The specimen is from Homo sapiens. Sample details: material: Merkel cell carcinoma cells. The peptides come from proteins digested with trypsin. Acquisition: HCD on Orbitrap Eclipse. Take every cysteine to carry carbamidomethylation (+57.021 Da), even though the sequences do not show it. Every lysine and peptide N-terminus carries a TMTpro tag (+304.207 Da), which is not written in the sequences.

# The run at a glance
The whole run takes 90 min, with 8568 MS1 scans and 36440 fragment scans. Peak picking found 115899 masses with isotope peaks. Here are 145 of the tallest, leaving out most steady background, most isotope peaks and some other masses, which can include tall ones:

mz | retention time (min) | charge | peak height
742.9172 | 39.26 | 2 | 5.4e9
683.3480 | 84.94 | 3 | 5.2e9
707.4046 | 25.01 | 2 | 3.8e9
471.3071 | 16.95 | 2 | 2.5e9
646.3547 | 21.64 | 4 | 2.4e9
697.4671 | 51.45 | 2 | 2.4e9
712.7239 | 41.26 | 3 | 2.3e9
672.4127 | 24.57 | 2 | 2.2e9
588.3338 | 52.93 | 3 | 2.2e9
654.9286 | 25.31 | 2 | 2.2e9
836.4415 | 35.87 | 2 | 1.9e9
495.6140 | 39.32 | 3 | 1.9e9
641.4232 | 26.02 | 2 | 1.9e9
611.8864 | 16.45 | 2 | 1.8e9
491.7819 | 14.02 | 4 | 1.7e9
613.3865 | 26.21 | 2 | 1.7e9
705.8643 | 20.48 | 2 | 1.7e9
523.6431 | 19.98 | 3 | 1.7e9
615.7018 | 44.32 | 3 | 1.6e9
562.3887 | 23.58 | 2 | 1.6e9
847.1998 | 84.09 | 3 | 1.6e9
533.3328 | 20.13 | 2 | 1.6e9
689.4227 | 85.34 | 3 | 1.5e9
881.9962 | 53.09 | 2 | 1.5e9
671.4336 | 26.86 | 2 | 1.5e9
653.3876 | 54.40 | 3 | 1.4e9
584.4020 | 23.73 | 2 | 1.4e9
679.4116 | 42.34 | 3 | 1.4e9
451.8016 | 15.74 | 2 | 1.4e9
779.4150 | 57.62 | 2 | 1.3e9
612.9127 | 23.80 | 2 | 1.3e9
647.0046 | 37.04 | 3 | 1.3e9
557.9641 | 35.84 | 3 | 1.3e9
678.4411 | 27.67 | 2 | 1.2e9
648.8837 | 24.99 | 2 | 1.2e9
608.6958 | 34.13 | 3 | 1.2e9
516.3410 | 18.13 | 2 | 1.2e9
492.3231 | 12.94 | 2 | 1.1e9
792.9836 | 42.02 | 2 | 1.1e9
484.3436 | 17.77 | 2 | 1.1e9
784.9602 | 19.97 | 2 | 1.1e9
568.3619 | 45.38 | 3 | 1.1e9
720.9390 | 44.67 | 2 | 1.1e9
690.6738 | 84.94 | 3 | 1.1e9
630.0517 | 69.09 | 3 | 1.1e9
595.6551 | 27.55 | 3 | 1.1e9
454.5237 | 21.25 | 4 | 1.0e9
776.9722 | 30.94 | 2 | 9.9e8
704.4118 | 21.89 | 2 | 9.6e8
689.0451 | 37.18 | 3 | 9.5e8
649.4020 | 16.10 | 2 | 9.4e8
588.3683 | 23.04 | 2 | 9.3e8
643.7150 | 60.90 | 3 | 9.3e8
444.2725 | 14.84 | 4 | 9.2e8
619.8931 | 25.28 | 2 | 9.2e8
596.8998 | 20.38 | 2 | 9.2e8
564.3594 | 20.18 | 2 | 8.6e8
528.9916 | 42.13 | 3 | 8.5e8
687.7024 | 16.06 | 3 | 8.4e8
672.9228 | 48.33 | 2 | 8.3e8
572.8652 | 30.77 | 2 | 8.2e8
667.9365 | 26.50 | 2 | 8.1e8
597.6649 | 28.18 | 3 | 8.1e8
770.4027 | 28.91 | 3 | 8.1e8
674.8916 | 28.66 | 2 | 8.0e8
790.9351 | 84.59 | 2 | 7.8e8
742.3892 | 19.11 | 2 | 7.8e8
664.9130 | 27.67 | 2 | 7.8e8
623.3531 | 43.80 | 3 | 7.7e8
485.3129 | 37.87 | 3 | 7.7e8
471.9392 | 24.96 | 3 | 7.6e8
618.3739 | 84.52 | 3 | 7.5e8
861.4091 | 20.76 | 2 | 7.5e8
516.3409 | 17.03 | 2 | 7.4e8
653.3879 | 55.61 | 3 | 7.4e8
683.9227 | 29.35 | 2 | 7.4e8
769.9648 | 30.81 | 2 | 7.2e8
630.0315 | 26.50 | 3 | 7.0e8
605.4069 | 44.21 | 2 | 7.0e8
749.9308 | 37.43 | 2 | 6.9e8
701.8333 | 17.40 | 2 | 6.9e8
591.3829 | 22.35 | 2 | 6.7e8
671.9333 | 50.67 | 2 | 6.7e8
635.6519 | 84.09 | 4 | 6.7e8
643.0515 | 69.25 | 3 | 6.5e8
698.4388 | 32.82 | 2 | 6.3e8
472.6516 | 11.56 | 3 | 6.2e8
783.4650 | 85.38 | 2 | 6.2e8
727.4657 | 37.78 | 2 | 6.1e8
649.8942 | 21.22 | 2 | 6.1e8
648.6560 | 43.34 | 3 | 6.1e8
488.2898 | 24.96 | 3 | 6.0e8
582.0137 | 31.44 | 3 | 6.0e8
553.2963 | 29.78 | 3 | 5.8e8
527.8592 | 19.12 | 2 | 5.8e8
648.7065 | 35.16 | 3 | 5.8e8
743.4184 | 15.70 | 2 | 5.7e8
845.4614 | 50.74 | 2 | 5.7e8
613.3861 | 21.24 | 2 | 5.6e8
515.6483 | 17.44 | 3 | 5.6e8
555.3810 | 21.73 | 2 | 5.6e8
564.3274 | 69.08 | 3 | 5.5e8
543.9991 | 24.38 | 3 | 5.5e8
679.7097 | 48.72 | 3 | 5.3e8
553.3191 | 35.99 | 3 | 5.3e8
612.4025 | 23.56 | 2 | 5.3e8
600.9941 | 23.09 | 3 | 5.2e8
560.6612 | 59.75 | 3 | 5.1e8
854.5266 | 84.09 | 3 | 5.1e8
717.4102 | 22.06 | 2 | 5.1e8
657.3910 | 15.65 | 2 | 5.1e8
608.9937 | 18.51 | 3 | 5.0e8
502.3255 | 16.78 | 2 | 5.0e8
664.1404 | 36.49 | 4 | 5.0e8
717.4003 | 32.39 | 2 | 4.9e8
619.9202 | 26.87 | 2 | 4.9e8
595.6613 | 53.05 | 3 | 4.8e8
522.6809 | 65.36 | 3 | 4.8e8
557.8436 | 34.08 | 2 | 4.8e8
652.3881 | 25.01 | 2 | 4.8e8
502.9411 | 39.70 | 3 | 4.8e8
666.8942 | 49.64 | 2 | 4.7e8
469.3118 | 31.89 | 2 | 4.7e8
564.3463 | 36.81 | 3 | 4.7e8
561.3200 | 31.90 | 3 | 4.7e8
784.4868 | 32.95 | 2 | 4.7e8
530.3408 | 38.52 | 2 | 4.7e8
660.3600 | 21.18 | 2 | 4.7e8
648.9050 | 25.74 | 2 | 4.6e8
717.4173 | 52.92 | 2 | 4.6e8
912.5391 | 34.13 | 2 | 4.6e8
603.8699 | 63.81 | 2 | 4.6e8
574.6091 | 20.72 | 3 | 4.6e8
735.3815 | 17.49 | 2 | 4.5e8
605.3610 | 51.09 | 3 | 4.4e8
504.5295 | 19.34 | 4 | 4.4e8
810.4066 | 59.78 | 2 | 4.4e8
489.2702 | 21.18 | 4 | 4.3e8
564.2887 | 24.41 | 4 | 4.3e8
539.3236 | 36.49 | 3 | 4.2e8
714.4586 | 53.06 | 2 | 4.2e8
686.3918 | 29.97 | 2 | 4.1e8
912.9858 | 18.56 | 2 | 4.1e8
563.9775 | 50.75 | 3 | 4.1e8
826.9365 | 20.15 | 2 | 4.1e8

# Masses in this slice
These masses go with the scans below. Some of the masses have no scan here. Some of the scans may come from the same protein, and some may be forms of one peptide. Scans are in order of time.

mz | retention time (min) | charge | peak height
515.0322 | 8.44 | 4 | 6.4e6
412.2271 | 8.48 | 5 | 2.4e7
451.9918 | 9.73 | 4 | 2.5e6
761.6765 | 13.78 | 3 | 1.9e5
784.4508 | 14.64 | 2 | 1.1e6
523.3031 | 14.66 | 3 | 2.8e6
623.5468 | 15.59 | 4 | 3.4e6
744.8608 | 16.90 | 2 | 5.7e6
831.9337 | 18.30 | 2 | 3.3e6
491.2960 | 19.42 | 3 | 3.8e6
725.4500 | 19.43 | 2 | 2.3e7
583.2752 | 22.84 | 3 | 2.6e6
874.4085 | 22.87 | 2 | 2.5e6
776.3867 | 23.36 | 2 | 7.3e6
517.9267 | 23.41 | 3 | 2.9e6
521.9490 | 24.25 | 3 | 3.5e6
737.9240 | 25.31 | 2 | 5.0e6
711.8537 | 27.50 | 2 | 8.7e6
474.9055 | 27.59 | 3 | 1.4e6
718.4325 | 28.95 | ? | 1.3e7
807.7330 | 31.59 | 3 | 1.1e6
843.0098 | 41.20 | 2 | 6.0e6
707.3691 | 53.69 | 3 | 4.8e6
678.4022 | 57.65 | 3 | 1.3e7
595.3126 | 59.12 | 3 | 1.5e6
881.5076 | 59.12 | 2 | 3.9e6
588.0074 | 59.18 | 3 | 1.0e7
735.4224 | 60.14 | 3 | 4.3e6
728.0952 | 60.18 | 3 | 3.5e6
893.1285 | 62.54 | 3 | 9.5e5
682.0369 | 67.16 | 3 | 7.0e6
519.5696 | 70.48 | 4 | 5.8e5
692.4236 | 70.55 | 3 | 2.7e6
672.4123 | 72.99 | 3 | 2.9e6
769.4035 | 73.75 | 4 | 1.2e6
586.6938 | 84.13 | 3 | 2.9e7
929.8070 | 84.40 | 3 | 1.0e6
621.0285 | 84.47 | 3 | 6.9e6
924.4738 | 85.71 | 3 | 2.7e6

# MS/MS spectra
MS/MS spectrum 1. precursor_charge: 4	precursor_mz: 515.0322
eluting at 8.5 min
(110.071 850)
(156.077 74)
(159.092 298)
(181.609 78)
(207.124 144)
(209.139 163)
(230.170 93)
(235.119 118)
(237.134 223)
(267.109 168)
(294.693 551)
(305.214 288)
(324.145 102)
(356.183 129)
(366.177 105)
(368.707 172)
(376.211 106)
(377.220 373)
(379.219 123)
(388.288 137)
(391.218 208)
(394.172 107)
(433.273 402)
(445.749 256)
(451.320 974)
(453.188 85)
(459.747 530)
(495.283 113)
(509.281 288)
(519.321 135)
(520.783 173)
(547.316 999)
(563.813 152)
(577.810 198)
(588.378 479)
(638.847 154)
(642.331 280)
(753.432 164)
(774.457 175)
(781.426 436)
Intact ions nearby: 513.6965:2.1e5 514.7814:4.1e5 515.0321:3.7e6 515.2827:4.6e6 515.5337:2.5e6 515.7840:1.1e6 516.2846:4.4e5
Peak assignments: 451.320 (y1 +K) | 588.378 (y2 +H) | 294.693 (y2++) | 774.457 (y3 +W) | 520.783 (y5++ +HE) | 638.847 (y7++ +HV) | 433.273 (b1 +Q) | 547.316 (b2 +N) | 781.426 (b4 +PH) | 391.218 (b4++) | 459.747 (b5++ +H) | 509.281 (b6++ +V) | 577.810 (b7++ +H) | 642.331 (b8++ +E) | 379.219 (y3-NH3++) | 519.321 (a2) | 753.432 (a4) | 207.124 (internal PH-CO) | 209.139 (internal HV-CO) | 235.119 (internal PH) | 237.134 (internal HV) | 267.109 (internal HE) | 324.145 (internal WH) | 366.177 (internal VHE) | 453.188 (internal HEW) | 110.071 (imm(H)) | 159.092 (imm(W)) | 305.214 (whole tag)
Rank 1: QNPHHVHEWHK
Reliability: 0.99
Competing matches: none close
Protein: Pre-mRNA-splicing factor SYF1 (XAB2, Q9HCS7)

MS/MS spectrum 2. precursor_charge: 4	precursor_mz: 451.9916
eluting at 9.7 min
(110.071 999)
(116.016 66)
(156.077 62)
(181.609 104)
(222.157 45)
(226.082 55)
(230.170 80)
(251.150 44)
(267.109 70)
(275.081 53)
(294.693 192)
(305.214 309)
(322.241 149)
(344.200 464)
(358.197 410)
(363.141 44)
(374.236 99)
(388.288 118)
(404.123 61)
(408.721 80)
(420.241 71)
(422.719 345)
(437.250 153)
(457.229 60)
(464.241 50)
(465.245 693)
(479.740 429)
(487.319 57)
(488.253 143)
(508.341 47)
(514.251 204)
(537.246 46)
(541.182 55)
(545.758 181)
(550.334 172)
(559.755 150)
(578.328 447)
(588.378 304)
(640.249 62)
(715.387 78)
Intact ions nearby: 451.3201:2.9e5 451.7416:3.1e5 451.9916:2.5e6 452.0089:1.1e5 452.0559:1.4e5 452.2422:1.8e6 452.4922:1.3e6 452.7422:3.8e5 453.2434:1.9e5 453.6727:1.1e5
Peak assignments: 588.378 (y2 +HK) | 294.693 (y2++) | 465.245 (b1 +C) | 578.328 (b2 +L) | 715.387 (b3 +H) | 358.197 (b3++) | 422.719 (b4++ +E) | 479.740 (b5++ +N) | 559.755 (b6++ +C) | 437.250 (a1) | 550.334 (a2) | 251.150 (internal LH) | 267.109 (internal HE) | 275.081 (internal NC) | 404.123 (internal ENC) | 541.182 (internal HENC) | 110.071 (imm(H)) | 305.214 (whole tag)
Rank 1: CLHENCVHK
Reliability: 0.99
Competing matches: none close
Protein: 2'-5'-oligoadenylate synthase 3 (OAS3, Q9Y6K5)

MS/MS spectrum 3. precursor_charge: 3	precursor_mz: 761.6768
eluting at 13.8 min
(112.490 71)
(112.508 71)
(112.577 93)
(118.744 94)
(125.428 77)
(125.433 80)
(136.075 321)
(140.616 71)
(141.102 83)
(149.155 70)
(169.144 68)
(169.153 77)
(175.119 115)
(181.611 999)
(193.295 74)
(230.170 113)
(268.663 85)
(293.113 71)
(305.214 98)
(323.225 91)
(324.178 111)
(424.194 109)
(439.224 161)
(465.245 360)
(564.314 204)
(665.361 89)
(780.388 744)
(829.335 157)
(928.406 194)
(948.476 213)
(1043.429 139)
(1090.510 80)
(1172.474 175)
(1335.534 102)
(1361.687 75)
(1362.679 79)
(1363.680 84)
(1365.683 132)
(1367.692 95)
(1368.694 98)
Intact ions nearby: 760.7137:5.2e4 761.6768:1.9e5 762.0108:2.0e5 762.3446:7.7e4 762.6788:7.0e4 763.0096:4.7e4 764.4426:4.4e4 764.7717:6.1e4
Peak assignments: 175.119 (y1 +R) | 829.335 (y6) | 928.406 (y7 +V) | 1043.429 (y8 +D) | 1172.474 (y9 +E) | 1335.534 (y10 +Y) | 465.245 (b1 +C) | 564.314 (b2 +V) | 665.361 (b3 +T) | 780.388 (b4 +D) | 948.476 (b6 +PA) | 424.194 (y3-NH3) | 293.113 (internal YE) | 136.075 (imm(Y)) | 305.214 (whole tag)
Rank 1: CVTDPAYEDVNNCHER
Reliability: 0.99
Competing matches: none close
Protein: Pre-mRNA-splicing factor SYF1 (XAB2, Q9HCS7)

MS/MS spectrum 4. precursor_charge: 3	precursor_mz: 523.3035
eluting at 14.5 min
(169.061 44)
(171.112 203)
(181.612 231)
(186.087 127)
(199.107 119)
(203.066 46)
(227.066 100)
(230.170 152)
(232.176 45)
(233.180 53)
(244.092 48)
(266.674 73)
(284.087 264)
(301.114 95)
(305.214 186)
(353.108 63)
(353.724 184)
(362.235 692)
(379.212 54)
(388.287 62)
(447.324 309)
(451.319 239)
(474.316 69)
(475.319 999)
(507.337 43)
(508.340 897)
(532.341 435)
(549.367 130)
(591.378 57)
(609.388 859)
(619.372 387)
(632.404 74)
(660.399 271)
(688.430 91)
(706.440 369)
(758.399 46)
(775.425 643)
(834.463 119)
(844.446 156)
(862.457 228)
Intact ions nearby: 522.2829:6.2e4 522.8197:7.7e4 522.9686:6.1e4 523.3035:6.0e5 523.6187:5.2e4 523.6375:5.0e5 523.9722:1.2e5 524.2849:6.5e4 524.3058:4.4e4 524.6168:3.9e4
Peak assignments: 451.319 (y1 +K) | 508.340 (y2 +G) | 609.388 (y3 +T) | 706.440 (y4 +P) | 353.724 (y4++) | 362.235 (b1 +G) | 475.319 (b2 +I) | 532.341 (b3 +G) | 660.399 (b4 +Q) | 775.425 (b5 +D) | 862.457 (b6 +S) | 591.378 (y3-H2O) | 688.430 (y4-H2O) | 758.399 (b5-NH3) | 844.446 (b6-H2O) | 447.324 (a2) | 632.404 (a4) | 834.463 (a6) | 171.112 (internal IG) | 186.087 (internal GQ) | 199.107 (internal PT) | 203.066 (internal DS) | 244.092 (internal QD) | 301.114 (internal GQD) | 305.214 (whole tag)
Rank 1: GIGQDSPTGK
Reliability: 0.99
Competing matches: none close
Protein: Heat shock 70 kDa protein 14 (HSPA14, Q0VDF9)

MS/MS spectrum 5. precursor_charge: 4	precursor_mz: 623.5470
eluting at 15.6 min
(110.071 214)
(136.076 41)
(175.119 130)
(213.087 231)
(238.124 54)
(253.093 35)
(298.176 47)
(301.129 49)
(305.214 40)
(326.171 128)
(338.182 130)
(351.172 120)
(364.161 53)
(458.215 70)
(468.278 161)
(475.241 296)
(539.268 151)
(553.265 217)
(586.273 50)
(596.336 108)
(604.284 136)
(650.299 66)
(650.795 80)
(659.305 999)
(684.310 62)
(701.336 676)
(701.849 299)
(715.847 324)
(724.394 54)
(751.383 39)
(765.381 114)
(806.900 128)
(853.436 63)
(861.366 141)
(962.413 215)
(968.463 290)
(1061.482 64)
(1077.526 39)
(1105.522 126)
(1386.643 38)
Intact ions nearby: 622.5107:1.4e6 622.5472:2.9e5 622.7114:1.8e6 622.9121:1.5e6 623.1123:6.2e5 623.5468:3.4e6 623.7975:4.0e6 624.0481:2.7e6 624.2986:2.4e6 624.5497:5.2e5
Peak assignments: 175.119 (y1 +R) | 338.182 (y2 +Y) | 475.241 (y3 +H) | 238.124 (y3++) | 604.284 (y4 +E) | 701.336 (y5 +P) | 351.172 (y5++) | 861.366 (y6 +C) | 962.413 (y7 +T) | 1061.482 (y8 +V) | 1386.643 (y11 +PDI) | 468.278 (b1 +Y) | 596.336 (b2 +Q) | 724.394 (b3 +Q) | 853.436 (b4 +E) | 968.463 (b5 +D) | 1105.522 (b6 +H) | 553.265 (b6++) | 659.305 (b8++ +PD) | 715.847 (b9++ +I) | 765.381 (b10++ +V) | 458.215 (y3-NH3) | 586.273 (y4-H2O) | 684.310 (y5-NH3) | 650.299 (b8-H2O++) | 650.795 (b8-NH3++) | 806.900 (b11-H2O++) | 1077.526 (a6) | 213.087 (internal PD) | 253.093 (internal DH) | 301.129 (internal HY) | 326.171 (internal PDI) | 364.161 (internal PEH) | 110.071 (imm(H)) | 136.076 (imm(Y)) | 305.214 (whole tag)
Rank 1: YQQEDHPDIVTCPEHYR
Reliability: 0.99
Competing matches: none close
Protein: Tripartite motif-containing protein 59 (TRIM59, Q8IWR1) (or a close relative)

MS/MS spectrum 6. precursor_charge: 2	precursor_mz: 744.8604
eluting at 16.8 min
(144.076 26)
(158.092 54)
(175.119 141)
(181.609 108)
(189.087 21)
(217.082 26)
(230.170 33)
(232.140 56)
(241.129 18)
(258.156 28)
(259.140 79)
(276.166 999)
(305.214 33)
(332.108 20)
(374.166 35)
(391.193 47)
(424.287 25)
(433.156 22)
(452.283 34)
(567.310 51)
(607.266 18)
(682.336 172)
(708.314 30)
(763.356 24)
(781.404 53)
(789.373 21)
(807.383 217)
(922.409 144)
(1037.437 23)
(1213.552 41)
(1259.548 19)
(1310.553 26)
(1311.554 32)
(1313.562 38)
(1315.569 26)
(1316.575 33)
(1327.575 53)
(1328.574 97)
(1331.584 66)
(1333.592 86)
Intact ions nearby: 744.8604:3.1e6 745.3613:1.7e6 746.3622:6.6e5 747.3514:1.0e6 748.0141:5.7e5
Peak assignments: 175.119 (y1 +R) | 276.166 (y2 +T) | 391.193 (y3 +D) | 607.266 (y5 +SE) | 708.314 (y6 +T) | 807.383 (y7 +V) | 922.409 (y8 +D) | 1037.437 (y9 +D) | 452.283 (b1 +F) | 567.310 (b2 +D) | 682.336 (b3 +D) | 781.404 (b4 +V) | 1213.552 (b8) | 158.092 (y1-NH3) | 258.156 (y2-H2O) | 259.140 (y2-NH3) | 374.166 (y3-NH3) | 789.373 (y7-H2O) | 424.287 (a1) | 189.087 (internal TS) | 217.082 (internal SE) | 332.108 (internal SED) | 433.156 (internal TSED) | 305.214 (whole tag)
Rank 1: FDDVTSEDTR
Reliability: 0.99
Competing matches: none close
Protein: ATP-dependent RNA helicase DHX33 (DHX33, Q9H6R0)

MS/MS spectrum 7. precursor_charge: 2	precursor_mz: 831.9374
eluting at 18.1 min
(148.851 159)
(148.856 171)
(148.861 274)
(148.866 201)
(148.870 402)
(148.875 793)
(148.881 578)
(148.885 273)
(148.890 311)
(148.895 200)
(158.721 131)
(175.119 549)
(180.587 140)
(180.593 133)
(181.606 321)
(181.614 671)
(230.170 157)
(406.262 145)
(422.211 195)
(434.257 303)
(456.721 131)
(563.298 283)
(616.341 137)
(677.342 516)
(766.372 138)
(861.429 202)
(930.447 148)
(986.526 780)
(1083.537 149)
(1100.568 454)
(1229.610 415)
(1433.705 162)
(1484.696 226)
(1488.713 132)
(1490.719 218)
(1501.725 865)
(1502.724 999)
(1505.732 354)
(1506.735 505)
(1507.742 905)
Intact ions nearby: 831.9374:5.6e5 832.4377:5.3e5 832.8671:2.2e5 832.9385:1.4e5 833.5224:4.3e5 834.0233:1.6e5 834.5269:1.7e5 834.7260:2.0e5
Peak assignments: 175.119 (y1 +R) | 616.341 (y5) | 986.526 (y9) | 1100.568 (y10 +N) | 1229.610 (y11 +E) | 434.257 (b1 +E) | 563.298 (b2 +E) | 677.342 (b3 +N) | 861.429 (b5 +PS) | 1083.537 (y10-NH3) | 930.447 (b6-H2O) | 406.262 (a1)
Rank 1: EENPSSVLAQER
Reliability: 0.99
Competing matches: none close
Protein: Glucocorticoid receptor (NR3C1, P04150)

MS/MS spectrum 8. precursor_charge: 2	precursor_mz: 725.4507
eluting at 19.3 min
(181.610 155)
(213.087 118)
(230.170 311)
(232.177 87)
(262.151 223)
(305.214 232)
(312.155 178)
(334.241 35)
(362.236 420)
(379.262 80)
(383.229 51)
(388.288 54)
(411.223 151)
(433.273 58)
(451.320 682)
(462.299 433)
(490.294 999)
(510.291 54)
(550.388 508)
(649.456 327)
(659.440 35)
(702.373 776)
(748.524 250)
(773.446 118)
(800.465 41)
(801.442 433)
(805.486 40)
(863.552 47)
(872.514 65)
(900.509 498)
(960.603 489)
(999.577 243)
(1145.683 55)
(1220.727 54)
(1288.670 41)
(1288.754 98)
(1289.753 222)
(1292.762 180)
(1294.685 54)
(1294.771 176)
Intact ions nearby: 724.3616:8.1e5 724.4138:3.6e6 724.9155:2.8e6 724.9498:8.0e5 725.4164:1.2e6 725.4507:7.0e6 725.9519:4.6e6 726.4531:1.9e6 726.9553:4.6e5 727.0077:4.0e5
Peak assignments: 451.320 (y1 +K) | 550.388 (y2 +V) | 649.456 (y3 +V) | 748.524 (y4 +V) | 863.552 (y5 +D) | 960.603 (y6 +P) | 362.236 (b1 +G) | 490.294 (b2 +Q) | 702.373 (b4 +PD) | 801.442 (b5 +V) | 900.509 (b6 +V) | 999.577 (b7 +V) | 334.241 (a1) | 462.299 (a2) | 773.446 (a5) | 872.514 (a6) | 213.087 (internal PD) | 312.155 (internal PDV) | 411.223 (internal PDVV) | 510.291 (internal PDVVV) | 305.214 (whole tag)
Rank 1: GQPDVVVK
Reliability: 0.99
Competing matches: none close
Protein: Acetyl-CoA acetyltransferase, mitochondrial (ACAT1, P24752)

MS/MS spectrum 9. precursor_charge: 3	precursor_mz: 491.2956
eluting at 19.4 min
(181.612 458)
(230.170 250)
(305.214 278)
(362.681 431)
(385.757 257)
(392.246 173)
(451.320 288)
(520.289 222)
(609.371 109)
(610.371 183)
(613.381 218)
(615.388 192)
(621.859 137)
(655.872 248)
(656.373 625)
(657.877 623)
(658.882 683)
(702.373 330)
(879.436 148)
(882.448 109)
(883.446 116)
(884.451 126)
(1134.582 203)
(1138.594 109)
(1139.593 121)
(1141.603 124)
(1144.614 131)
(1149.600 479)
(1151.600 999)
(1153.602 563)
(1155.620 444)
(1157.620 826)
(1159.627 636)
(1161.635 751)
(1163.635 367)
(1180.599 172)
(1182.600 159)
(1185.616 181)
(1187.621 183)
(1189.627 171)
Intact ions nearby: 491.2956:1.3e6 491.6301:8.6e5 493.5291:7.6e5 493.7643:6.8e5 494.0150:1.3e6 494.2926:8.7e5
Peak assignments: none
Rank 1: unassigned

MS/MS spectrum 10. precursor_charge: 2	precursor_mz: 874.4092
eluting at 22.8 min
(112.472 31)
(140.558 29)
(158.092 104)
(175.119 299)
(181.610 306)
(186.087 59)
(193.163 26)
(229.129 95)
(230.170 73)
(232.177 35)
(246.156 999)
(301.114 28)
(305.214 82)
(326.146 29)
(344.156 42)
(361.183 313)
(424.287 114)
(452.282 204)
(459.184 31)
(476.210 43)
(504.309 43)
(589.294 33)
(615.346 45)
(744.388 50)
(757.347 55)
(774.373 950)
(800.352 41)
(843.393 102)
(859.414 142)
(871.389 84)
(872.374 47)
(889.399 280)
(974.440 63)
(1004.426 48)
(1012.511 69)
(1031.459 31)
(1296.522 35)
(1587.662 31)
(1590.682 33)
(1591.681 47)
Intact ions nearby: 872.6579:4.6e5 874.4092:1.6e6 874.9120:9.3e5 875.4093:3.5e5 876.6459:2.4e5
Peak assignments: 175.119 (y1 +R) | 246.156 (y2 +A) | 361.183 (y3 +D) | 476.210 (y4 +D) | 589.294 (y5 +L) | 774.373 (y7 +GQ) | 889.399 (y8 +N[Deamidated]) | 1004.426 (y9 +D) | 1296.522 (y11 +YE) | 452.282 (b1 +F) | 615.346 (b2 +Y) | 744.388 (b3 +E) | 859.414 (b4 +D) | 974.440 (b5 +N[Deamidated]) | 1031.459 (b6 +G) | 158.092 (y1-NH3) | 229.129 (y2-NH3) | 344.156 (y3-NH3) | 459.184 (y4-NH3) | 757.347 (y7-NH3) | 871.389 (y8-H2O) | 872.374 (y8-NH3) | 424.287 (a1) | 186.087 (internal GQ) | 301.114 (internal N[Deamidated]GQ) | 305.214 (whole tag)
Rank 1: FYEDN[Deamidated]GQLDDAR
Reliability: 0.99
Competing matches: none close
Protein: Pre-mRNA-splicing factor SYF1 (XAB2, Q9HCS7)

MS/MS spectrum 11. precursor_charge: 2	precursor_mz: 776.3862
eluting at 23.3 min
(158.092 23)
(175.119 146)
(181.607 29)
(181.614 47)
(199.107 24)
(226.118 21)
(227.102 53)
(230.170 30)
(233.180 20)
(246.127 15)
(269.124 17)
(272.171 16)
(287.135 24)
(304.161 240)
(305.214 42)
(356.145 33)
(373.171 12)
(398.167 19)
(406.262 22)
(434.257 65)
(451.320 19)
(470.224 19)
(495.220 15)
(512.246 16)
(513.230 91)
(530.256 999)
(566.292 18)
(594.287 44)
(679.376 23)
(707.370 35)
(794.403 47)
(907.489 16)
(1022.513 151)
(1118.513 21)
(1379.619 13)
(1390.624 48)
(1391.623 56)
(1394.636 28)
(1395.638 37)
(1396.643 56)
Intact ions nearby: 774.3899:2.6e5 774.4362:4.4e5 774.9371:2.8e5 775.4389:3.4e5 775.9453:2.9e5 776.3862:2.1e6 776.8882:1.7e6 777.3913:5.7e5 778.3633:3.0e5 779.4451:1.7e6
Peak assignments: 175.119 (y1 +R) | 304.161 (y2 +E) | 530.256 (y4 +PE) | 1118.513 (y9) | 434.257 (b1 +E) | 594.287 (b2 +C) | 707.370 (b3 +L) | 794.403 (b4 +S) | 907.489 (b5 +L) | 1022.513 (b6 +D) | 158.092 (y1-NH3) | 287.135 (y2-NH3) | 512.246 (y4-H2O) | 513.230 (y4-NH3) | 406.262 (a1) | 566.292 (a2) | 679.376 (a3) | 199.107 (internal PE-CO) | 227.102 (internal PE) | 356.145 (internal PEE) | 305.214 (whole tag)
Rank 1: ECLSLDPEER
Reliability: 0.99
Competing matches: none close
Protein: Nuclear receptor coactivator 7 (NCOA7, Q8NI08)

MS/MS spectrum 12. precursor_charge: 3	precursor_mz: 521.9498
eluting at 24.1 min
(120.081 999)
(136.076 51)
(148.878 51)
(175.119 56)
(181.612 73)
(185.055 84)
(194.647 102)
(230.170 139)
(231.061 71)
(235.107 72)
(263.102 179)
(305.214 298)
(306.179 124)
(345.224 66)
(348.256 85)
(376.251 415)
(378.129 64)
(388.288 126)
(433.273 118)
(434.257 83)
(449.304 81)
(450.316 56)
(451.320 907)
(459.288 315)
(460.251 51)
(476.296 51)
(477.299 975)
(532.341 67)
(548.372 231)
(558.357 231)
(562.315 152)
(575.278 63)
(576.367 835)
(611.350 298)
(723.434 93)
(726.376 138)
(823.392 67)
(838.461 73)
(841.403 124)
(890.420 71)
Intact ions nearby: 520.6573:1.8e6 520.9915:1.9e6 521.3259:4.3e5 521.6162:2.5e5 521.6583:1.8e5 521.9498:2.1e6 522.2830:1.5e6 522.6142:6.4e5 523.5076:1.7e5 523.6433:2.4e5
Peak assignments: 451.320 (y1 +K) | 611.350 (y2 +C) | 306.179 (y2++) | 726.376 (y3 +D) | 841.403 (y4 +D) | 376.251 (b1 +A) | 477.299 (b2 +T) | 576.367 (b3 +V) | 723.434 (b4 +F) | 838.461 (b5 +D) | 823.392 (y4-H2O) | 459.288 (b2-H2O) | 558.357 (b3-H2O) | 348.256 (a1) | 449.304 (a2) | 548.372 (a3) | 231.061 (internal DD) | 235.107 (internal FD-CO) | 263.102 (internal FD) | 378.129 (internal FDD) | 120.081 (imm(F)) | 305.214 (whole tag)
Rank 1: ATVFDDCK
Reliability: 0.99
Competing matches: none close
Protein: Syntaxin-binding protein 3 (STXBP3, O00186)

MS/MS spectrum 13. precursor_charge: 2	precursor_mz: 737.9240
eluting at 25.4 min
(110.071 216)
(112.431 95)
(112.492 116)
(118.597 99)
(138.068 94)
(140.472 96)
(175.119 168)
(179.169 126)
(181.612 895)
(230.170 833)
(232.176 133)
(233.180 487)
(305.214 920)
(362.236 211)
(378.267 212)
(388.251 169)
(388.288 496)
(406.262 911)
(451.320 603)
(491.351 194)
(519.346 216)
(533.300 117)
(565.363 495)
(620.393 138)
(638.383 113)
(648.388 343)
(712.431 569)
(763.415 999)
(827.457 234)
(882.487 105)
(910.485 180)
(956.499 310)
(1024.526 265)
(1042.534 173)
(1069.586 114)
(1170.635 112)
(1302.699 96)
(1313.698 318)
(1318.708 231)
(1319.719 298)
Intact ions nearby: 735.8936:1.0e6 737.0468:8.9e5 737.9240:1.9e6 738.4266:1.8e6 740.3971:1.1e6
Peak assignments: 451.320 (y1 +K) | 565.363 (y2 +N) | 712.431 (y3 +F) | 827.457 (y4 +D) | 956.499 (y5 +E) | 1069.586 (y6 +I) | 406.262 (b1 +T) | 519.346 (b2 +I) | 648.388 (b3 +E) | 763.415 (b4 +D) | 910.485 (b5 +F) | 1024.526 (b6 +N) | 378.267 (a1) | 491.351 (a2) | 620.393 (a3) | 882.487 (a5) | 305.214 (whole tag)
Rank 1: TIEDFNK
Reliability: 0.99
Competing matches: none close
Protein: PHD finger protein 23 (PHF23, Q9BUL5)

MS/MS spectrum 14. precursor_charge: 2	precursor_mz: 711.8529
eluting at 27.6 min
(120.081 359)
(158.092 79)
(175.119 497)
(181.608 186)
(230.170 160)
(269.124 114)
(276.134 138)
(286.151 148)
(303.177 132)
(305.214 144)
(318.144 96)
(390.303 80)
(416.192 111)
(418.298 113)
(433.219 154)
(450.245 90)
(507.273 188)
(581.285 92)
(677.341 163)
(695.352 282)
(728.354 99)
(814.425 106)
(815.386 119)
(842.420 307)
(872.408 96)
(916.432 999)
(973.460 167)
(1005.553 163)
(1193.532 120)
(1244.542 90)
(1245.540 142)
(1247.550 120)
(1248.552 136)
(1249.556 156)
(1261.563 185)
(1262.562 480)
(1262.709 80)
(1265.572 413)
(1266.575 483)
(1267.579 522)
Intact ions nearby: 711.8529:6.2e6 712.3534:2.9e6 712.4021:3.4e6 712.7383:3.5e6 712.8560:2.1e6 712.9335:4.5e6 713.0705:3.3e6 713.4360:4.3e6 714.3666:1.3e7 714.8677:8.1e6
Peak assignments: 175.119 (y1 +R) | 303.177 (y2 +Q) | 450.245 (y3 +F) | 581.285 (y4 +M) | 728.354 (y5 +F) | 815.386 (y6 +S) | 916.432 (y7 +T) | 507.273 (b2 +SD) | 695.352 (b4 +TS) | 842.420 (b5 +F) | 973.460 (b6 +M) | 158.092 (y1-NH3) | 286.151 (y2-NH3) | 433.219 (y3-NH3) | 677.341 (b4-H2O) | 814.425 (a5) | 276.134 (internal FQ) | 120.081 (imm(F)) | 305.214 (whole tag)
Rank 1: SDTSFMFQR
Reliability: 0.99
Competing matches: none close
Protein: Annexin A4 (ANXA4, P09525)

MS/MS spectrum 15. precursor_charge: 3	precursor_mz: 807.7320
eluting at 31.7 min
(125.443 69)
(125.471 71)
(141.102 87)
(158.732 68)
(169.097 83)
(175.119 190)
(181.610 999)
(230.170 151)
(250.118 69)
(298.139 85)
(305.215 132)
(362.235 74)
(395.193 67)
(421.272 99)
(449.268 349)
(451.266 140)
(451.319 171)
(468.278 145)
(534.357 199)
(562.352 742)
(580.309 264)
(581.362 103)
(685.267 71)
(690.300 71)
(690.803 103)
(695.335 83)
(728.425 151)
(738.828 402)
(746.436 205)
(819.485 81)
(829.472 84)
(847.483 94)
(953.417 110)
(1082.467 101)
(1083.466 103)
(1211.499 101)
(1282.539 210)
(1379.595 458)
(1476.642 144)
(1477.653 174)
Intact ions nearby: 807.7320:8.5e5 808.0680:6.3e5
Peak assignments: none
Rank 1: no reliable match

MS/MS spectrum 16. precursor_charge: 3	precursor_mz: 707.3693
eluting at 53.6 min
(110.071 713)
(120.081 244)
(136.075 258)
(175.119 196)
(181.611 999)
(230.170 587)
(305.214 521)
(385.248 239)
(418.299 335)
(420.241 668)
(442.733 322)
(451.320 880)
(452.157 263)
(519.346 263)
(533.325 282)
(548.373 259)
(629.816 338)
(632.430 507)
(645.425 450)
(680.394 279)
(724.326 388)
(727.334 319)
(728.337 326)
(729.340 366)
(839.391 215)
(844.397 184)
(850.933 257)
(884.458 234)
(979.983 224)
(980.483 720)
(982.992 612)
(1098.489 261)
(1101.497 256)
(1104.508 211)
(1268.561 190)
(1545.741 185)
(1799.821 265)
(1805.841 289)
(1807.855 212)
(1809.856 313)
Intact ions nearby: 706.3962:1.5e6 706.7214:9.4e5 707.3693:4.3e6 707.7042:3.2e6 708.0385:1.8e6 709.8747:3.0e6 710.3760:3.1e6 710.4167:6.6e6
Peak assignments: none
Rank 1: no reliable match

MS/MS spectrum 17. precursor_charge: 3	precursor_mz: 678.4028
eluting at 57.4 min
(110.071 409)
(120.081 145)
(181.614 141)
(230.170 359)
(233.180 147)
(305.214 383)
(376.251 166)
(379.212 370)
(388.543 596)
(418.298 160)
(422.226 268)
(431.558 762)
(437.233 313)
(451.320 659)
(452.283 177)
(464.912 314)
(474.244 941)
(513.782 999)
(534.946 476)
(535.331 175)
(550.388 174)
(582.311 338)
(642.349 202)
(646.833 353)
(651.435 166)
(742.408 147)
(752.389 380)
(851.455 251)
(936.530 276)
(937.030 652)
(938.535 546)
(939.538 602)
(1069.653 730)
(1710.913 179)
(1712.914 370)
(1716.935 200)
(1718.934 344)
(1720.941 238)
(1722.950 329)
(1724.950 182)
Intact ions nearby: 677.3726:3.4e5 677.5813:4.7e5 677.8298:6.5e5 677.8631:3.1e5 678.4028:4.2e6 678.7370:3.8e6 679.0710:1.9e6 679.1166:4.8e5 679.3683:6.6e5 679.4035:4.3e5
Peak assignments: none
Rank 1: no reliable match

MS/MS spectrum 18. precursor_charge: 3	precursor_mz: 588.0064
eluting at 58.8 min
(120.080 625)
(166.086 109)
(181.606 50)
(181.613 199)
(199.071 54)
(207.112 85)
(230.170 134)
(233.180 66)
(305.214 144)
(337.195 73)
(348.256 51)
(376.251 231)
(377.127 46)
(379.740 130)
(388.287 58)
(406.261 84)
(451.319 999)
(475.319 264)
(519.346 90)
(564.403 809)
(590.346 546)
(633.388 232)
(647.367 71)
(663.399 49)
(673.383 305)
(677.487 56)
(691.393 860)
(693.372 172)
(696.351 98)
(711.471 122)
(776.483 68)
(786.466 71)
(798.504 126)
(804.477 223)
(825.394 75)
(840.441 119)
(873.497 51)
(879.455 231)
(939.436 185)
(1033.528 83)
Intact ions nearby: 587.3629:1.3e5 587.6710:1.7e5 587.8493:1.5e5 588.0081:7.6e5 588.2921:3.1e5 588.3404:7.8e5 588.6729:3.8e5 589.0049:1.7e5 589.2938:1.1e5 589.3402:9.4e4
Peak assignments: 451.319 (y1 +K) | 564.403 (y2 +L) | 711.471 (y3 +F) | 798.504 (y4 +S) | 376.251 (b1 +A) | 475.319 (b2 +V) | 590.346 (b3 +D) | 691.393 (b4 +T) | 804.477 (b5 +I) | 673.383 (b4-H2O) | 786.466 (b5-H2O) | 1033.528 (b7-H2O) | 348.256 (a1) | 663.399 (a4) | 776.483 (a5) | 120.080 (imm(F)) | 305.214 (whole tag)
Rank 1: AVDTICSFLK
Reliability: 0.99
Competing matches: none close
Protein: 2'-5'-oligoadenylate synthase 3 (OAS3, Q9Y6K5)

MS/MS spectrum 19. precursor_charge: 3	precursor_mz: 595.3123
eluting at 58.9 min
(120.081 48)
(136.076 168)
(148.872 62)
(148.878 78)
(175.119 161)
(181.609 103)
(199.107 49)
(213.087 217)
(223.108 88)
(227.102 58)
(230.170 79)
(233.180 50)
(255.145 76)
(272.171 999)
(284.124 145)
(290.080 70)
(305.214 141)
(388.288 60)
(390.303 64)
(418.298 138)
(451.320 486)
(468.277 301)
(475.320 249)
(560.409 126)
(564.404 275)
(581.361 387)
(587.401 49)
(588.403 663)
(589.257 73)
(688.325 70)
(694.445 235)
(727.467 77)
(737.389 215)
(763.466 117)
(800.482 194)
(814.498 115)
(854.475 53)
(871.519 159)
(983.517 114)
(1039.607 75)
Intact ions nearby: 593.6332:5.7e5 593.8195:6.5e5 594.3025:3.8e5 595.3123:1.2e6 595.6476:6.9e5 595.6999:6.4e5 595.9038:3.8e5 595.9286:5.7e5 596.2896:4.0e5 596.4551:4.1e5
Peak assignments: 175.119 (y1 +R) | 272.171 (y2 +P) | 589.257 (y5 +SDD) | 688.325 (y6 +V) | 468.277 (b1 +Y) | 581.361 (b2 +L) | 694.445 (b3 +L) | 854.475 (b4 +C) | 983.517 (b5 +E) | 255.145 (y2-NH3) | 136.076 (imm(Y)) | 305.214 (whole tag)
Rank 1: YLLCELVSDDPR
Reliability: 0.99
Competing matches: none close
Protein: Ribonuclease P/MRP protein subunit POP5 (POP5, Q969H6)

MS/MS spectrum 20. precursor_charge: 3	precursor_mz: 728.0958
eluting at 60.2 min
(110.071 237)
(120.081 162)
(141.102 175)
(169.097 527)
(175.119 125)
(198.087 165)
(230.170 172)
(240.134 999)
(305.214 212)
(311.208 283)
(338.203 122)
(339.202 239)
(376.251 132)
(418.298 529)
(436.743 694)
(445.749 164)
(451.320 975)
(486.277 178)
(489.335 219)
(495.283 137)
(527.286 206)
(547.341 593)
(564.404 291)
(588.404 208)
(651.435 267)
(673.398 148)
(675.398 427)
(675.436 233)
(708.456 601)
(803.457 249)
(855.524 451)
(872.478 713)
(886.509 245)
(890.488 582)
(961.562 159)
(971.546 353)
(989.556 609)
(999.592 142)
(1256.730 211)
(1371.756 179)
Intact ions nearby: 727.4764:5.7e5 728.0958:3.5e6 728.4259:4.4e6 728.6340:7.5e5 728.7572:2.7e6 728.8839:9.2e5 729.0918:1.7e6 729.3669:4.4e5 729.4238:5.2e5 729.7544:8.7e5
Peak assignments: 451.320 (y1 +K) | 564.404 (y2 +L) | 651.435 (y3 +S) | 708.456 (y4 +G) | 855.524 (y5 +F) | 418.298 (b1 +L) | 547.341 (b2 +E) | 675.398 (b3 +Q) | 803.457 (b4 +Q) | 890.488 (b5 +S) | 989.556 (b6 +V) | 872.478 (b5-H2O) | 971.546 (b6-H2O) | 961.562 (a6) | 141.102 (internal PA-CO) | 169.097 (internal PA) | 240.134 (internal PAA) | 339.202 (internal VPAA) | 120.081 (imm(F)) | 305.214 (whole tag)
Rank 1: LEQQSVPAAVFGSLK
Reliability: 0.99
Competing matches: none close
Protein: Pre-mRNA-splicing factor SYF1 (XAB2, Q9HCS7)

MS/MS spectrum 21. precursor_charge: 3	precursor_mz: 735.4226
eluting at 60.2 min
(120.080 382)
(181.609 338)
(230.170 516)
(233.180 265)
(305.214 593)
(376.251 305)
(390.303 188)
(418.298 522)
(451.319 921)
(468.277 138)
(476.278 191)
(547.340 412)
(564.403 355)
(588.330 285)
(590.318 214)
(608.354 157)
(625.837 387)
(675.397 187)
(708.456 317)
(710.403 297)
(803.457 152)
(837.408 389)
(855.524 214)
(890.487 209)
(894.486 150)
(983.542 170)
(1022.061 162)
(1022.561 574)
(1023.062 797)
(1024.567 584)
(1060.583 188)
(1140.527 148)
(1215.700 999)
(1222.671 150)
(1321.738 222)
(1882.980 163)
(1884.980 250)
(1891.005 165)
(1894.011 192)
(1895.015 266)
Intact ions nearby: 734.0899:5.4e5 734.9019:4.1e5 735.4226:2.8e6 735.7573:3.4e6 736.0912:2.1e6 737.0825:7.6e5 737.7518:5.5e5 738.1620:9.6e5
Peak assignments: none
Rank 1: unknown

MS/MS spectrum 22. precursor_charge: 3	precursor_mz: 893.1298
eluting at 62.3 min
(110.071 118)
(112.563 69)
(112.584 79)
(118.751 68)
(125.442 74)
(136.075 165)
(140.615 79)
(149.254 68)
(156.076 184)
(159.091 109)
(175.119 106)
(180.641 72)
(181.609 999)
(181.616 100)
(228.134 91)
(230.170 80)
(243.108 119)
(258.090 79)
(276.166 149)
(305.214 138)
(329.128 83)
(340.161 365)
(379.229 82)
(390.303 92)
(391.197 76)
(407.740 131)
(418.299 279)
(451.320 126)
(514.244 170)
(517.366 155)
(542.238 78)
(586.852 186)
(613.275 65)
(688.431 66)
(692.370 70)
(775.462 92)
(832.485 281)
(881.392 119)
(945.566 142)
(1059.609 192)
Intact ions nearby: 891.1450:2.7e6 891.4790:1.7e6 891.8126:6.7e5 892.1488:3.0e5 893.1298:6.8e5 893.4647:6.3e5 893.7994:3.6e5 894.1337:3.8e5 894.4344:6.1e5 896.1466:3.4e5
Peak assignments: 156.076 (y1 +H) | 243.108 (y2 +S) | 340.161 (y3 +P) | 881.392 (y9) | 418.299 (b1 +I) | 517.366 (b2 +V) | 688.431 (b4 +GN) | 775.462 (b5 +S) | 832.485 (b6 +G) | 945.566 (b7 +L) | 1059.609 (b8 +N) | 390.303 (a1) | 228.134 (internal LN) | 258.090 (internal PC) | 329.128 (internal APC) | 391.197 (internal NIY) | 542.238 (internal PCAGGV) | 110.071 (imm(H)) | 136.075 (imm(Y)) | 305.214 (whole tag)
Rank 1: IVGNSGLNIYNLYAPCAGGVPSH
Reliability: 0.99
Competing matches: none close
Protein: Lysosomal protective protein (CTSA, P10619)

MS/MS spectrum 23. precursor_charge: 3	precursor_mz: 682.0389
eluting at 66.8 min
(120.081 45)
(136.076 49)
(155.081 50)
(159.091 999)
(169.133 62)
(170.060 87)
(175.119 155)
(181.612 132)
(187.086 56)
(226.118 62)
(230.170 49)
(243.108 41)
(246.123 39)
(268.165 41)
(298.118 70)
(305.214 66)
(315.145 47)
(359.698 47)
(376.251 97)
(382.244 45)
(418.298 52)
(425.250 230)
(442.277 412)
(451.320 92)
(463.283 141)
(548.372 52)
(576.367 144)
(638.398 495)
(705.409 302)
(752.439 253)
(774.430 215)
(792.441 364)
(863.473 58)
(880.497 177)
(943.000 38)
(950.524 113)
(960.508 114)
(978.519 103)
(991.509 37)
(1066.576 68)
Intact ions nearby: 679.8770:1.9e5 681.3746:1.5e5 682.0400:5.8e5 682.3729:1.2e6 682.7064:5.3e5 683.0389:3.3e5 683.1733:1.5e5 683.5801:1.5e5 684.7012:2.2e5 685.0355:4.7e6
Peak assignments: 175.119 (y1 +R) | 442.277 (y4 +PGL) | 638.398 (y6 +PV) | 752.439 (y7 +N) | 880.497 (y8 +Q) | 1066.576 (y9 +W) | 376.251 (b1 +A) | 463.283 (b2 +S) | 576.367 (b3 +L) | 705.409 (b4 +E) | 792.441 (b5 +S) | 978.519 (b6 +W) | 425.250 (y4-NH3) | 863.473 (y8-NH3) | 774.430 (b5-H2O) | 960.508 (b6-H2O) | 548.372 (a3) | 950.524 (a6) | 155.081 (internal PG) | 243.108 (internal QN) | 268.165 (internal PGL) | 315.145 (internal WQ) | 159.091 (imm(W)) | 305.214 (whole tag)
Rank 1: ASLESWWQNPVPGLR
Reliability: 0.99
Competing matches: none close
Protein: 2'-5'-oligoadenylate synthase 3 (OAS3, Q9Y6K5)

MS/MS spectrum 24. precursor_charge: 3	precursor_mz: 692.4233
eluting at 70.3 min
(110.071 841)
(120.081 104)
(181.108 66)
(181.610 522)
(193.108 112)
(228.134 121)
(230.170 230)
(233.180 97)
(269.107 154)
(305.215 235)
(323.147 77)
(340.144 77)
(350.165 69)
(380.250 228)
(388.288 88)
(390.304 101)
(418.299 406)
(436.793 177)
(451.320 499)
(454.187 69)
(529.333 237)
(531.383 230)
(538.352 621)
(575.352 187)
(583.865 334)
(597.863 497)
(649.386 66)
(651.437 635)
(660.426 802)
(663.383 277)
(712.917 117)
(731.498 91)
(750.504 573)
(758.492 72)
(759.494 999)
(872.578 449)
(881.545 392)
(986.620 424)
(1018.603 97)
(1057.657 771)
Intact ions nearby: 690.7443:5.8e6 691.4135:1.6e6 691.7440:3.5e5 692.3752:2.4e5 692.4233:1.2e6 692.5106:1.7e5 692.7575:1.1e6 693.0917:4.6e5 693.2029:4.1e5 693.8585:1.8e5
Peak assignments: 451.320 (y1 +K) | 538.352 (y2 +S) | 651.437 (y3 +L) | 750.504 (y4 +V) | 881.545 (y5 +M) | 1018.603 (y6 +H) | 418.299 (b1 +I) | 531.383 (b2 +L) | 660.426 (b3 +E) | 759.494 (b4 +V) | 872.578 (b5 +I) | 986.620 (b6 +N) | 1057.657 (b7 +A) | 597.863 (b8++ +H) | 663.383 (b9++ +M) | 712.917 (b10++ +V) | 390.304 (a1) | 731.498 (a4) | 228.134 (internal IN) | 269.107 (internal HM) | 323.147 (internal NAH) | 340.144 (internal AHM) | 454.187 (internal NAHM) | 110.071 (imm(H)) | 305.215 (whole tag)
Rank 1: ILEVINAHMVLSK
Reliability: 0.99
Competing matches: none close
Protein: Replication protein A 32 kDa subunit (RPA2, P15927)

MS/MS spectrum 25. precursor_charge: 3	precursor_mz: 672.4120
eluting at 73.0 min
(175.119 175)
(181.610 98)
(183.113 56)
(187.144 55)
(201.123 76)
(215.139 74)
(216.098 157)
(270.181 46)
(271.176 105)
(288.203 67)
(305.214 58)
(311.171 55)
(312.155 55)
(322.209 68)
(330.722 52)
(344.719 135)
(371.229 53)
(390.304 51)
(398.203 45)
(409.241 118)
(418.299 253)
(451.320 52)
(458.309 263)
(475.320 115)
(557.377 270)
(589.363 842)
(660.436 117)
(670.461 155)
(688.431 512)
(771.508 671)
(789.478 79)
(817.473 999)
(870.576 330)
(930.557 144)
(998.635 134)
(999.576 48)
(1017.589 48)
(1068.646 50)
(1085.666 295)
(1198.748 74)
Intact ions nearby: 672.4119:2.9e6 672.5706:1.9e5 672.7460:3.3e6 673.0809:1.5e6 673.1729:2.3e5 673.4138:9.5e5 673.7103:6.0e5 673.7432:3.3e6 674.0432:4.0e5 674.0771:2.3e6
Peak assignments: 175.119 (y1 +R) | 288.203 (y2 +I) | 458.309 (y4 +GI) | 557.377 (y5 +V) | 670.461 (y6 +I) | 771.508 (y7 +T) | 870.576 (y8 +V) | 998.635 (y9 +Q) | 1085.666 (y10 +S) | 1198.748 (y11 +I) | 418.299 (b1 +I) | 475.320 (b2 +G) | 589.363 (b3 +N) | 688.431 (b4 +V) | 817.473 (b5 +E) | 930.557 (b6 +I) | 1017.589 (b7 +S) | 271.176 (y2-NH3) | 1068.646 (y10-NH3) | 999.576 (b7-H2O) | 390.304 (a1) | 660.436 (a4) | 789.478 (a5) | 183.113 (internal IS-H2O) | 187.144 (internal TI-CO) | 201.123 (internal IS) | 215.139 (internal TI) | 216.098 (internal SQ) | 270.181 (internal IVG) | 371.229 (internal TIVG) | 305.214 (whole tag)
Rank 1: IGNVEISQVTIVGIIR
Reliability: 0.99
Competing matches: none close
Protein: Replication protein A 32 kDa subunit (RPA2, P15927)

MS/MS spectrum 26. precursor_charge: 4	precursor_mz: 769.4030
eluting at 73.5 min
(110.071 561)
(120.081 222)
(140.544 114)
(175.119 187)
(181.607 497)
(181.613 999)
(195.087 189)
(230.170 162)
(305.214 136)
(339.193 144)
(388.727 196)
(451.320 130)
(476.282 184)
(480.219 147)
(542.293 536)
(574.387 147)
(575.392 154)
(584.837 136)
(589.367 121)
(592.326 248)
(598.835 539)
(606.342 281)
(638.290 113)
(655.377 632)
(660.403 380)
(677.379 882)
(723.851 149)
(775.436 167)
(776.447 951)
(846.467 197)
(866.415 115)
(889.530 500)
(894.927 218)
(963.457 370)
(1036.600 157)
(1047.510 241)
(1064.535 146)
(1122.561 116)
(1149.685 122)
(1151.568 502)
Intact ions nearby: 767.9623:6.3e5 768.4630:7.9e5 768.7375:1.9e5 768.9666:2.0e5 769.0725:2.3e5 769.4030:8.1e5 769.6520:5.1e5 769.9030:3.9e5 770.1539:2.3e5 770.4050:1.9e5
Peak assignments: 175.119 (y1 +R) | 476.282 (y4 +STI) | 589.367 (y5 +L) | 660.403 (y6 +A) | 775.436 (y7 +D) | 846.467 (y8 +A) | 1064.535 (y9 +W[Dioxidation]) | 1151.568 (y10 +S) | 723.851 (y13++ +TGH) | 866.415 (y16++ +LGD) | 894.927 (y17++ +G) | 963.457 (y18++ +H) | 606.342 (b3 +ETA) | 677.379 (b4 +A) | 776.447 (b5 +V) | 889.530 (b6 +I) | 1036.600 (b7 +F) | 1149.685 (b8 +L) | 1047.510 (y9-NH3) | 195.087 (internal HG) | 110.071 (imm(H)) | 120.081 (imm(F)) | 305.214 (whole tag)
Rank 1: ETAAVIFLHGLGDTGHSW[Dioxidation]ADALSTIR
Reliability: 0.90
Competing matches: none close
Protein: Acyl-protein thioesterase 2 (LYPLA2, O95372)

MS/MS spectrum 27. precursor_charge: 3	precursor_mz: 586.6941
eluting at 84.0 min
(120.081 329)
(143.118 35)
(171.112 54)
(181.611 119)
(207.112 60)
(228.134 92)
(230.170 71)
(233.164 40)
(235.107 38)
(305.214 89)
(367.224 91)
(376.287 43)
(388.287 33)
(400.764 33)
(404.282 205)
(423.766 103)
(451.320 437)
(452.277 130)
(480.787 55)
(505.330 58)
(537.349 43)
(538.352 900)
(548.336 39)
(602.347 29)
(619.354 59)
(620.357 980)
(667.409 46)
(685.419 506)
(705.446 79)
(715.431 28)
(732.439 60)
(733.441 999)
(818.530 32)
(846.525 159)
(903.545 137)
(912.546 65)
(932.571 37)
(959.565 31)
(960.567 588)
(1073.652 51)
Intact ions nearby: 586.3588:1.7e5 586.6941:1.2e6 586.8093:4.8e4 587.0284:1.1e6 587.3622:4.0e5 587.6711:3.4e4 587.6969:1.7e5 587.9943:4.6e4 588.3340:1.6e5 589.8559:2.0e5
Peak assignments: 451.320 (y1 +K) | 538.352 (y2 +S) | 685.419 (y3 +F) | 912.546 (y6 +GGL) | 404.282 (b1 +V) | 505.330 (b2 +T) | 620.357 (b3 +D) | 733.441 (b4 +L) | 846.525 (b5 +L) | 903.545 (b6 +G) | 960.567 (b7 +G) | 1073.652 (b8 +L) | 667.409 (y3-H2O) | 602.347 (b3-H2O) | 715.431 (b4-H2O) | 376.287 (a1) | 705.446 (a4) | 818.530 (a5) | 932.571 (a7) | 143.118 (internal LG-CO) | 171.112 (internal LG) | 207.112 (internal FS-CO) | 228.134 (internal LGG) | 235.107 (internal FS) | 120.081 (imm(F)) | 305.214 (whole tag)
Rank 1: VTDLLGGLFSK
Reliability: 0.99
Competing matches: none close
Protein: Mitochondrial import inner membrane translocase subunit TIM44 (TIMM44, O43615)

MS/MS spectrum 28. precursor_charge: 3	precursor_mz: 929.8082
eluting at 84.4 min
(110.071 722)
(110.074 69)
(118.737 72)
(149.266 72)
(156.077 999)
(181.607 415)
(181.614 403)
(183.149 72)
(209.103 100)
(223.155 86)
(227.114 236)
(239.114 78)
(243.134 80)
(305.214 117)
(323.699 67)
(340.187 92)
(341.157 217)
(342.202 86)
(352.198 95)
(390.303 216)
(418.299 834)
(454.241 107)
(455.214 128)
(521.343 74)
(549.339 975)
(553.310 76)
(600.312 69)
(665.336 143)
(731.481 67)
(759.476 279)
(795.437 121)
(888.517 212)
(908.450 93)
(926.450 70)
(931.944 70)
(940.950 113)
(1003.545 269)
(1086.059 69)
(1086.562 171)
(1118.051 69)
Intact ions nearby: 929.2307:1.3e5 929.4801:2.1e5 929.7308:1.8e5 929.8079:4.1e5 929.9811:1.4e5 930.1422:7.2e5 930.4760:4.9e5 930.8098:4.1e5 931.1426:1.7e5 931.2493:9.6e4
Peak assignments: 156.077 (y1 +H) | 227.114 (y2 +A) | 341.157 (y3 +N) | 454.241 (y4 +I) | 553.310 (y5 +V) | 795.437 (y7 +LE) | 418.299 (b1 +I) | 549.339 (b2 +M) | 759.476 (b4 +PL) | 888.517 (b5 +E) | 1003.545 (b6 +D) | 1118.051 (b16++) | 209.103 (y2-H2O) | 390.303 (a1) | 521.343 (a2) | 731.481 (a4) | 239.114 (internal TH) | 243.134 (internal LE) | 340.187 (internal PLE) | 342.202 (internal LEV) | 352.198 (internal THI) | 455.214 (internal PLED) | 110.071 (imm(H)) | 305.214 (whole tag)
Rank 1: IMPLEDM[Oxidation]NEFTTHILEVINAH
Reliability: 0.99
Competing matches: none close
Protein: Replication protein A 32 kDa subunit (RPA2, P15927)

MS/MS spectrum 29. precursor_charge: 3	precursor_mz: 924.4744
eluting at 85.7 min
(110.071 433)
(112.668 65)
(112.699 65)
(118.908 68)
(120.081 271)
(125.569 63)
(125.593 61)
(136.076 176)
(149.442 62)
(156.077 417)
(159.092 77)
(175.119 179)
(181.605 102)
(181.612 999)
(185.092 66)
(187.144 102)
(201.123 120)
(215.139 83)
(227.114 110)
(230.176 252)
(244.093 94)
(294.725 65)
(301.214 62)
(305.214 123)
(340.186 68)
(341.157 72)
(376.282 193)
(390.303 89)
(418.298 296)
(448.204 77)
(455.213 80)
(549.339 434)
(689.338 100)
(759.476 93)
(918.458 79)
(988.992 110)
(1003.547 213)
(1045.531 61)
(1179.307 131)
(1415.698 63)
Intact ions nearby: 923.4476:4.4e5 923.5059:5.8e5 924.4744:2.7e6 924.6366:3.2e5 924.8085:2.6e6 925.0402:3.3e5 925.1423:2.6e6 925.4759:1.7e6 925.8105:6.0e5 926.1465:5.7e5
Compared with scan 28, this peptide measures about 16.00 Da lighter. The peaks in common include scan 28's b1, b2, b4, b6, y1, y2 and y3.
Peak assignments: 156.077 (y1 +H) | 227.114 (y2 +A) | 341.157 (y3 +N) | 418.298 (b1 +I) | 549.339 (b2 +M) | 759.476 (b4 +PL) | 1003.547 (b6 +ED) | 988.992 (b14++) | 1045.531 (b15++ +L) | 390.303 (a1) | 244.093 (internal NE) | 340.186 (internal PLE) | 455.213 (internal PLED) | 110.071 (imm(H)) | 120.081 (imm(F)) | 305.214 (whole tag)
Rank 1: IMPLEDMNEFTTHILEVINAH
Reliability: 0.90
Competing matches: none close
Protein: Replication protein A 32 kDa subunit (RPA2, P15927)

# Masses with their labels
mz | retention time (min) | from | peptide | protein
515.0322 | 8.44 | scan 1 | QNPHHVHEWHK | XAB2
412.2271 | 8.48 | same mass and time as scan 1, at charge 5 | QNPHHVHEWHK | XAB2
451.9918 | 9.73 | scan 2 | CLHENCVHK | OAS3
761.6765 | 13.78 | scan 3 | CVTDPAYEDVNNCHER | XAB2
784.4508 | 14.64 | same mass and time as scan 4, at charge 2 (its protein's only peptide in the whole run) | GIGQDSPTGK | HSPA14 (rests on one peptide)
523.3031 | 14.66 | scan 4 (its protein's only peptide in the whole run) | GIGQDSPTGK | HSPA14 (rests on one peptide)
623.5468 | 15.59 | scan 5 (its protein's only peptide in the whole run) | YQQEDHPDIVTCPEHYR | TRIM59 (or a close relative) (rests on one peptide)
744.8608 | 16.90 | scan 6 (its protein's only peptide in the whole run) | FDDVTSEDTR | DHX33 (rests on one peptide)
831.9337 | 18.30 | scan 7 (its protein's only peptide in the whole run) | EENPSSVLAQER | NR3C1 (rests on one peptide)
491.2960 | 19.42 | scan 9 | unassigned | -
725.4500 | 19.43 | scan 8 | GQPDVVVK | ACAT1
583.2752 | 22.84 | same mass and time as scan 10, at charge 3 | FYEDN[Deamidated]GQLDDAR | XAB2
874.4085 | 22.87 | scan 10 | FYEDN[Deamidated]GQLDDAR | XAB2
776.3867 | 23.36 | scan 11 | ECLSLDPEER | NCOA7
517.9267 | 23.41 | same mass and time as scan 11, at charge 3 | ECLSLDPEER | NCOA7
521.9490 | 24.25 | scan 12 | ATVFDDCK | STXBP3
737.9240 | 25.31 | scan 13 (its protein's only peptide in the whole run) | TIEDFNK | PHF23 (rests on one peptide)
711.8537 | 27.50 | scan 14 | SDTSFMFQR | ANXA4
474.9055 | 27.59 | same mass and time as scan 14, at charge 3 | SDTSFMFQR | ANXA4
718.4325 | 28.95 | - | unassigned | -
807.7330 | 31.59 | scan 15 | unassigned | -
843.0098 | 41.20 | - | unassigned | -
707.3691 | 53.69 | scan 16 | unassigned | -
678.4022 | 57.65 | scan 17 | unassigned | -
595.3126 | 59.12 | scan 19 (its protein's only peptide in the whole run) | YLLCELVSDDPR | POP5 (rests on one peptide)
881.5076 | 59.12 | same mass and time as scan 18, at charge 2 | AVDTICSFLK | OAS3
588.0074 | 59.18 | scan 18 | AVDTICSFLK | OAS3
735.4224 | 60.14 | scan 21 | unassigned | -
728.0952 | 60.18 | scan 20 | LEQQSVPAAVFGSLK | XAB2
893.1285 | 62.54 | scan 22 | IVGNSGLNIYNLYAPCAGGVPSH | CTSA
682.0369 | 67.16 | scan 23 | ASLESWWQNPVPGLR | OAS3
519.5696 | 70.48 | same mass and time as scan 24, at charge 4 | ILEVINAHMVLSK | RPA2
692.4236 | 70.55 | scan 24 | ILEVINAHMVLSK | RPA2
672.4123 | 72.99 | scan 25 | IGNVEISQVTIVGIIR | RPA2
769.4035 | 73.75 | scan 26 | ETAAVIFLHGLGDTGHSW[Dioxidation]ADALSTIR | LYPLA2
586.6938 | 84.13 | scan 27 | VTDLLGGLFSK | TIMM44
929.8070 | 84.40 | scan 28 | IMPLEDM[Oxidation]NEFTTHILEVINAH | RPA2
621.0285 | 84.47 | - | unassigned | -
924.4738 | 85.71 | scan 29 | IMPLEDMNEFTTHILEVINAH | RPA2

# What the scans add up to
- Scans 1, 3, 10 and 20: 4 peptides of Pre-mRNA-splicing factor SYF1 (XAB2, Q9HCS7). These scans cover residues 86-101, 352-362, 404-415 and 839-853 of its 855 residues.
- Scans 2, 18 and 23: 3 peptides of 2'-5'-oligoadenylate synthase 3 (OAS3, Q9Y6K5). These scans cover residues 103-117, 444-452 and 776-785 of its 1087 residues.
- Scans 24, 25, 28 and 29: 3 peptides of Replication protein A 32 kDa subunit (RPA2, P15927). These scans cover residues 66-81 and 146-171 of its 270 residues.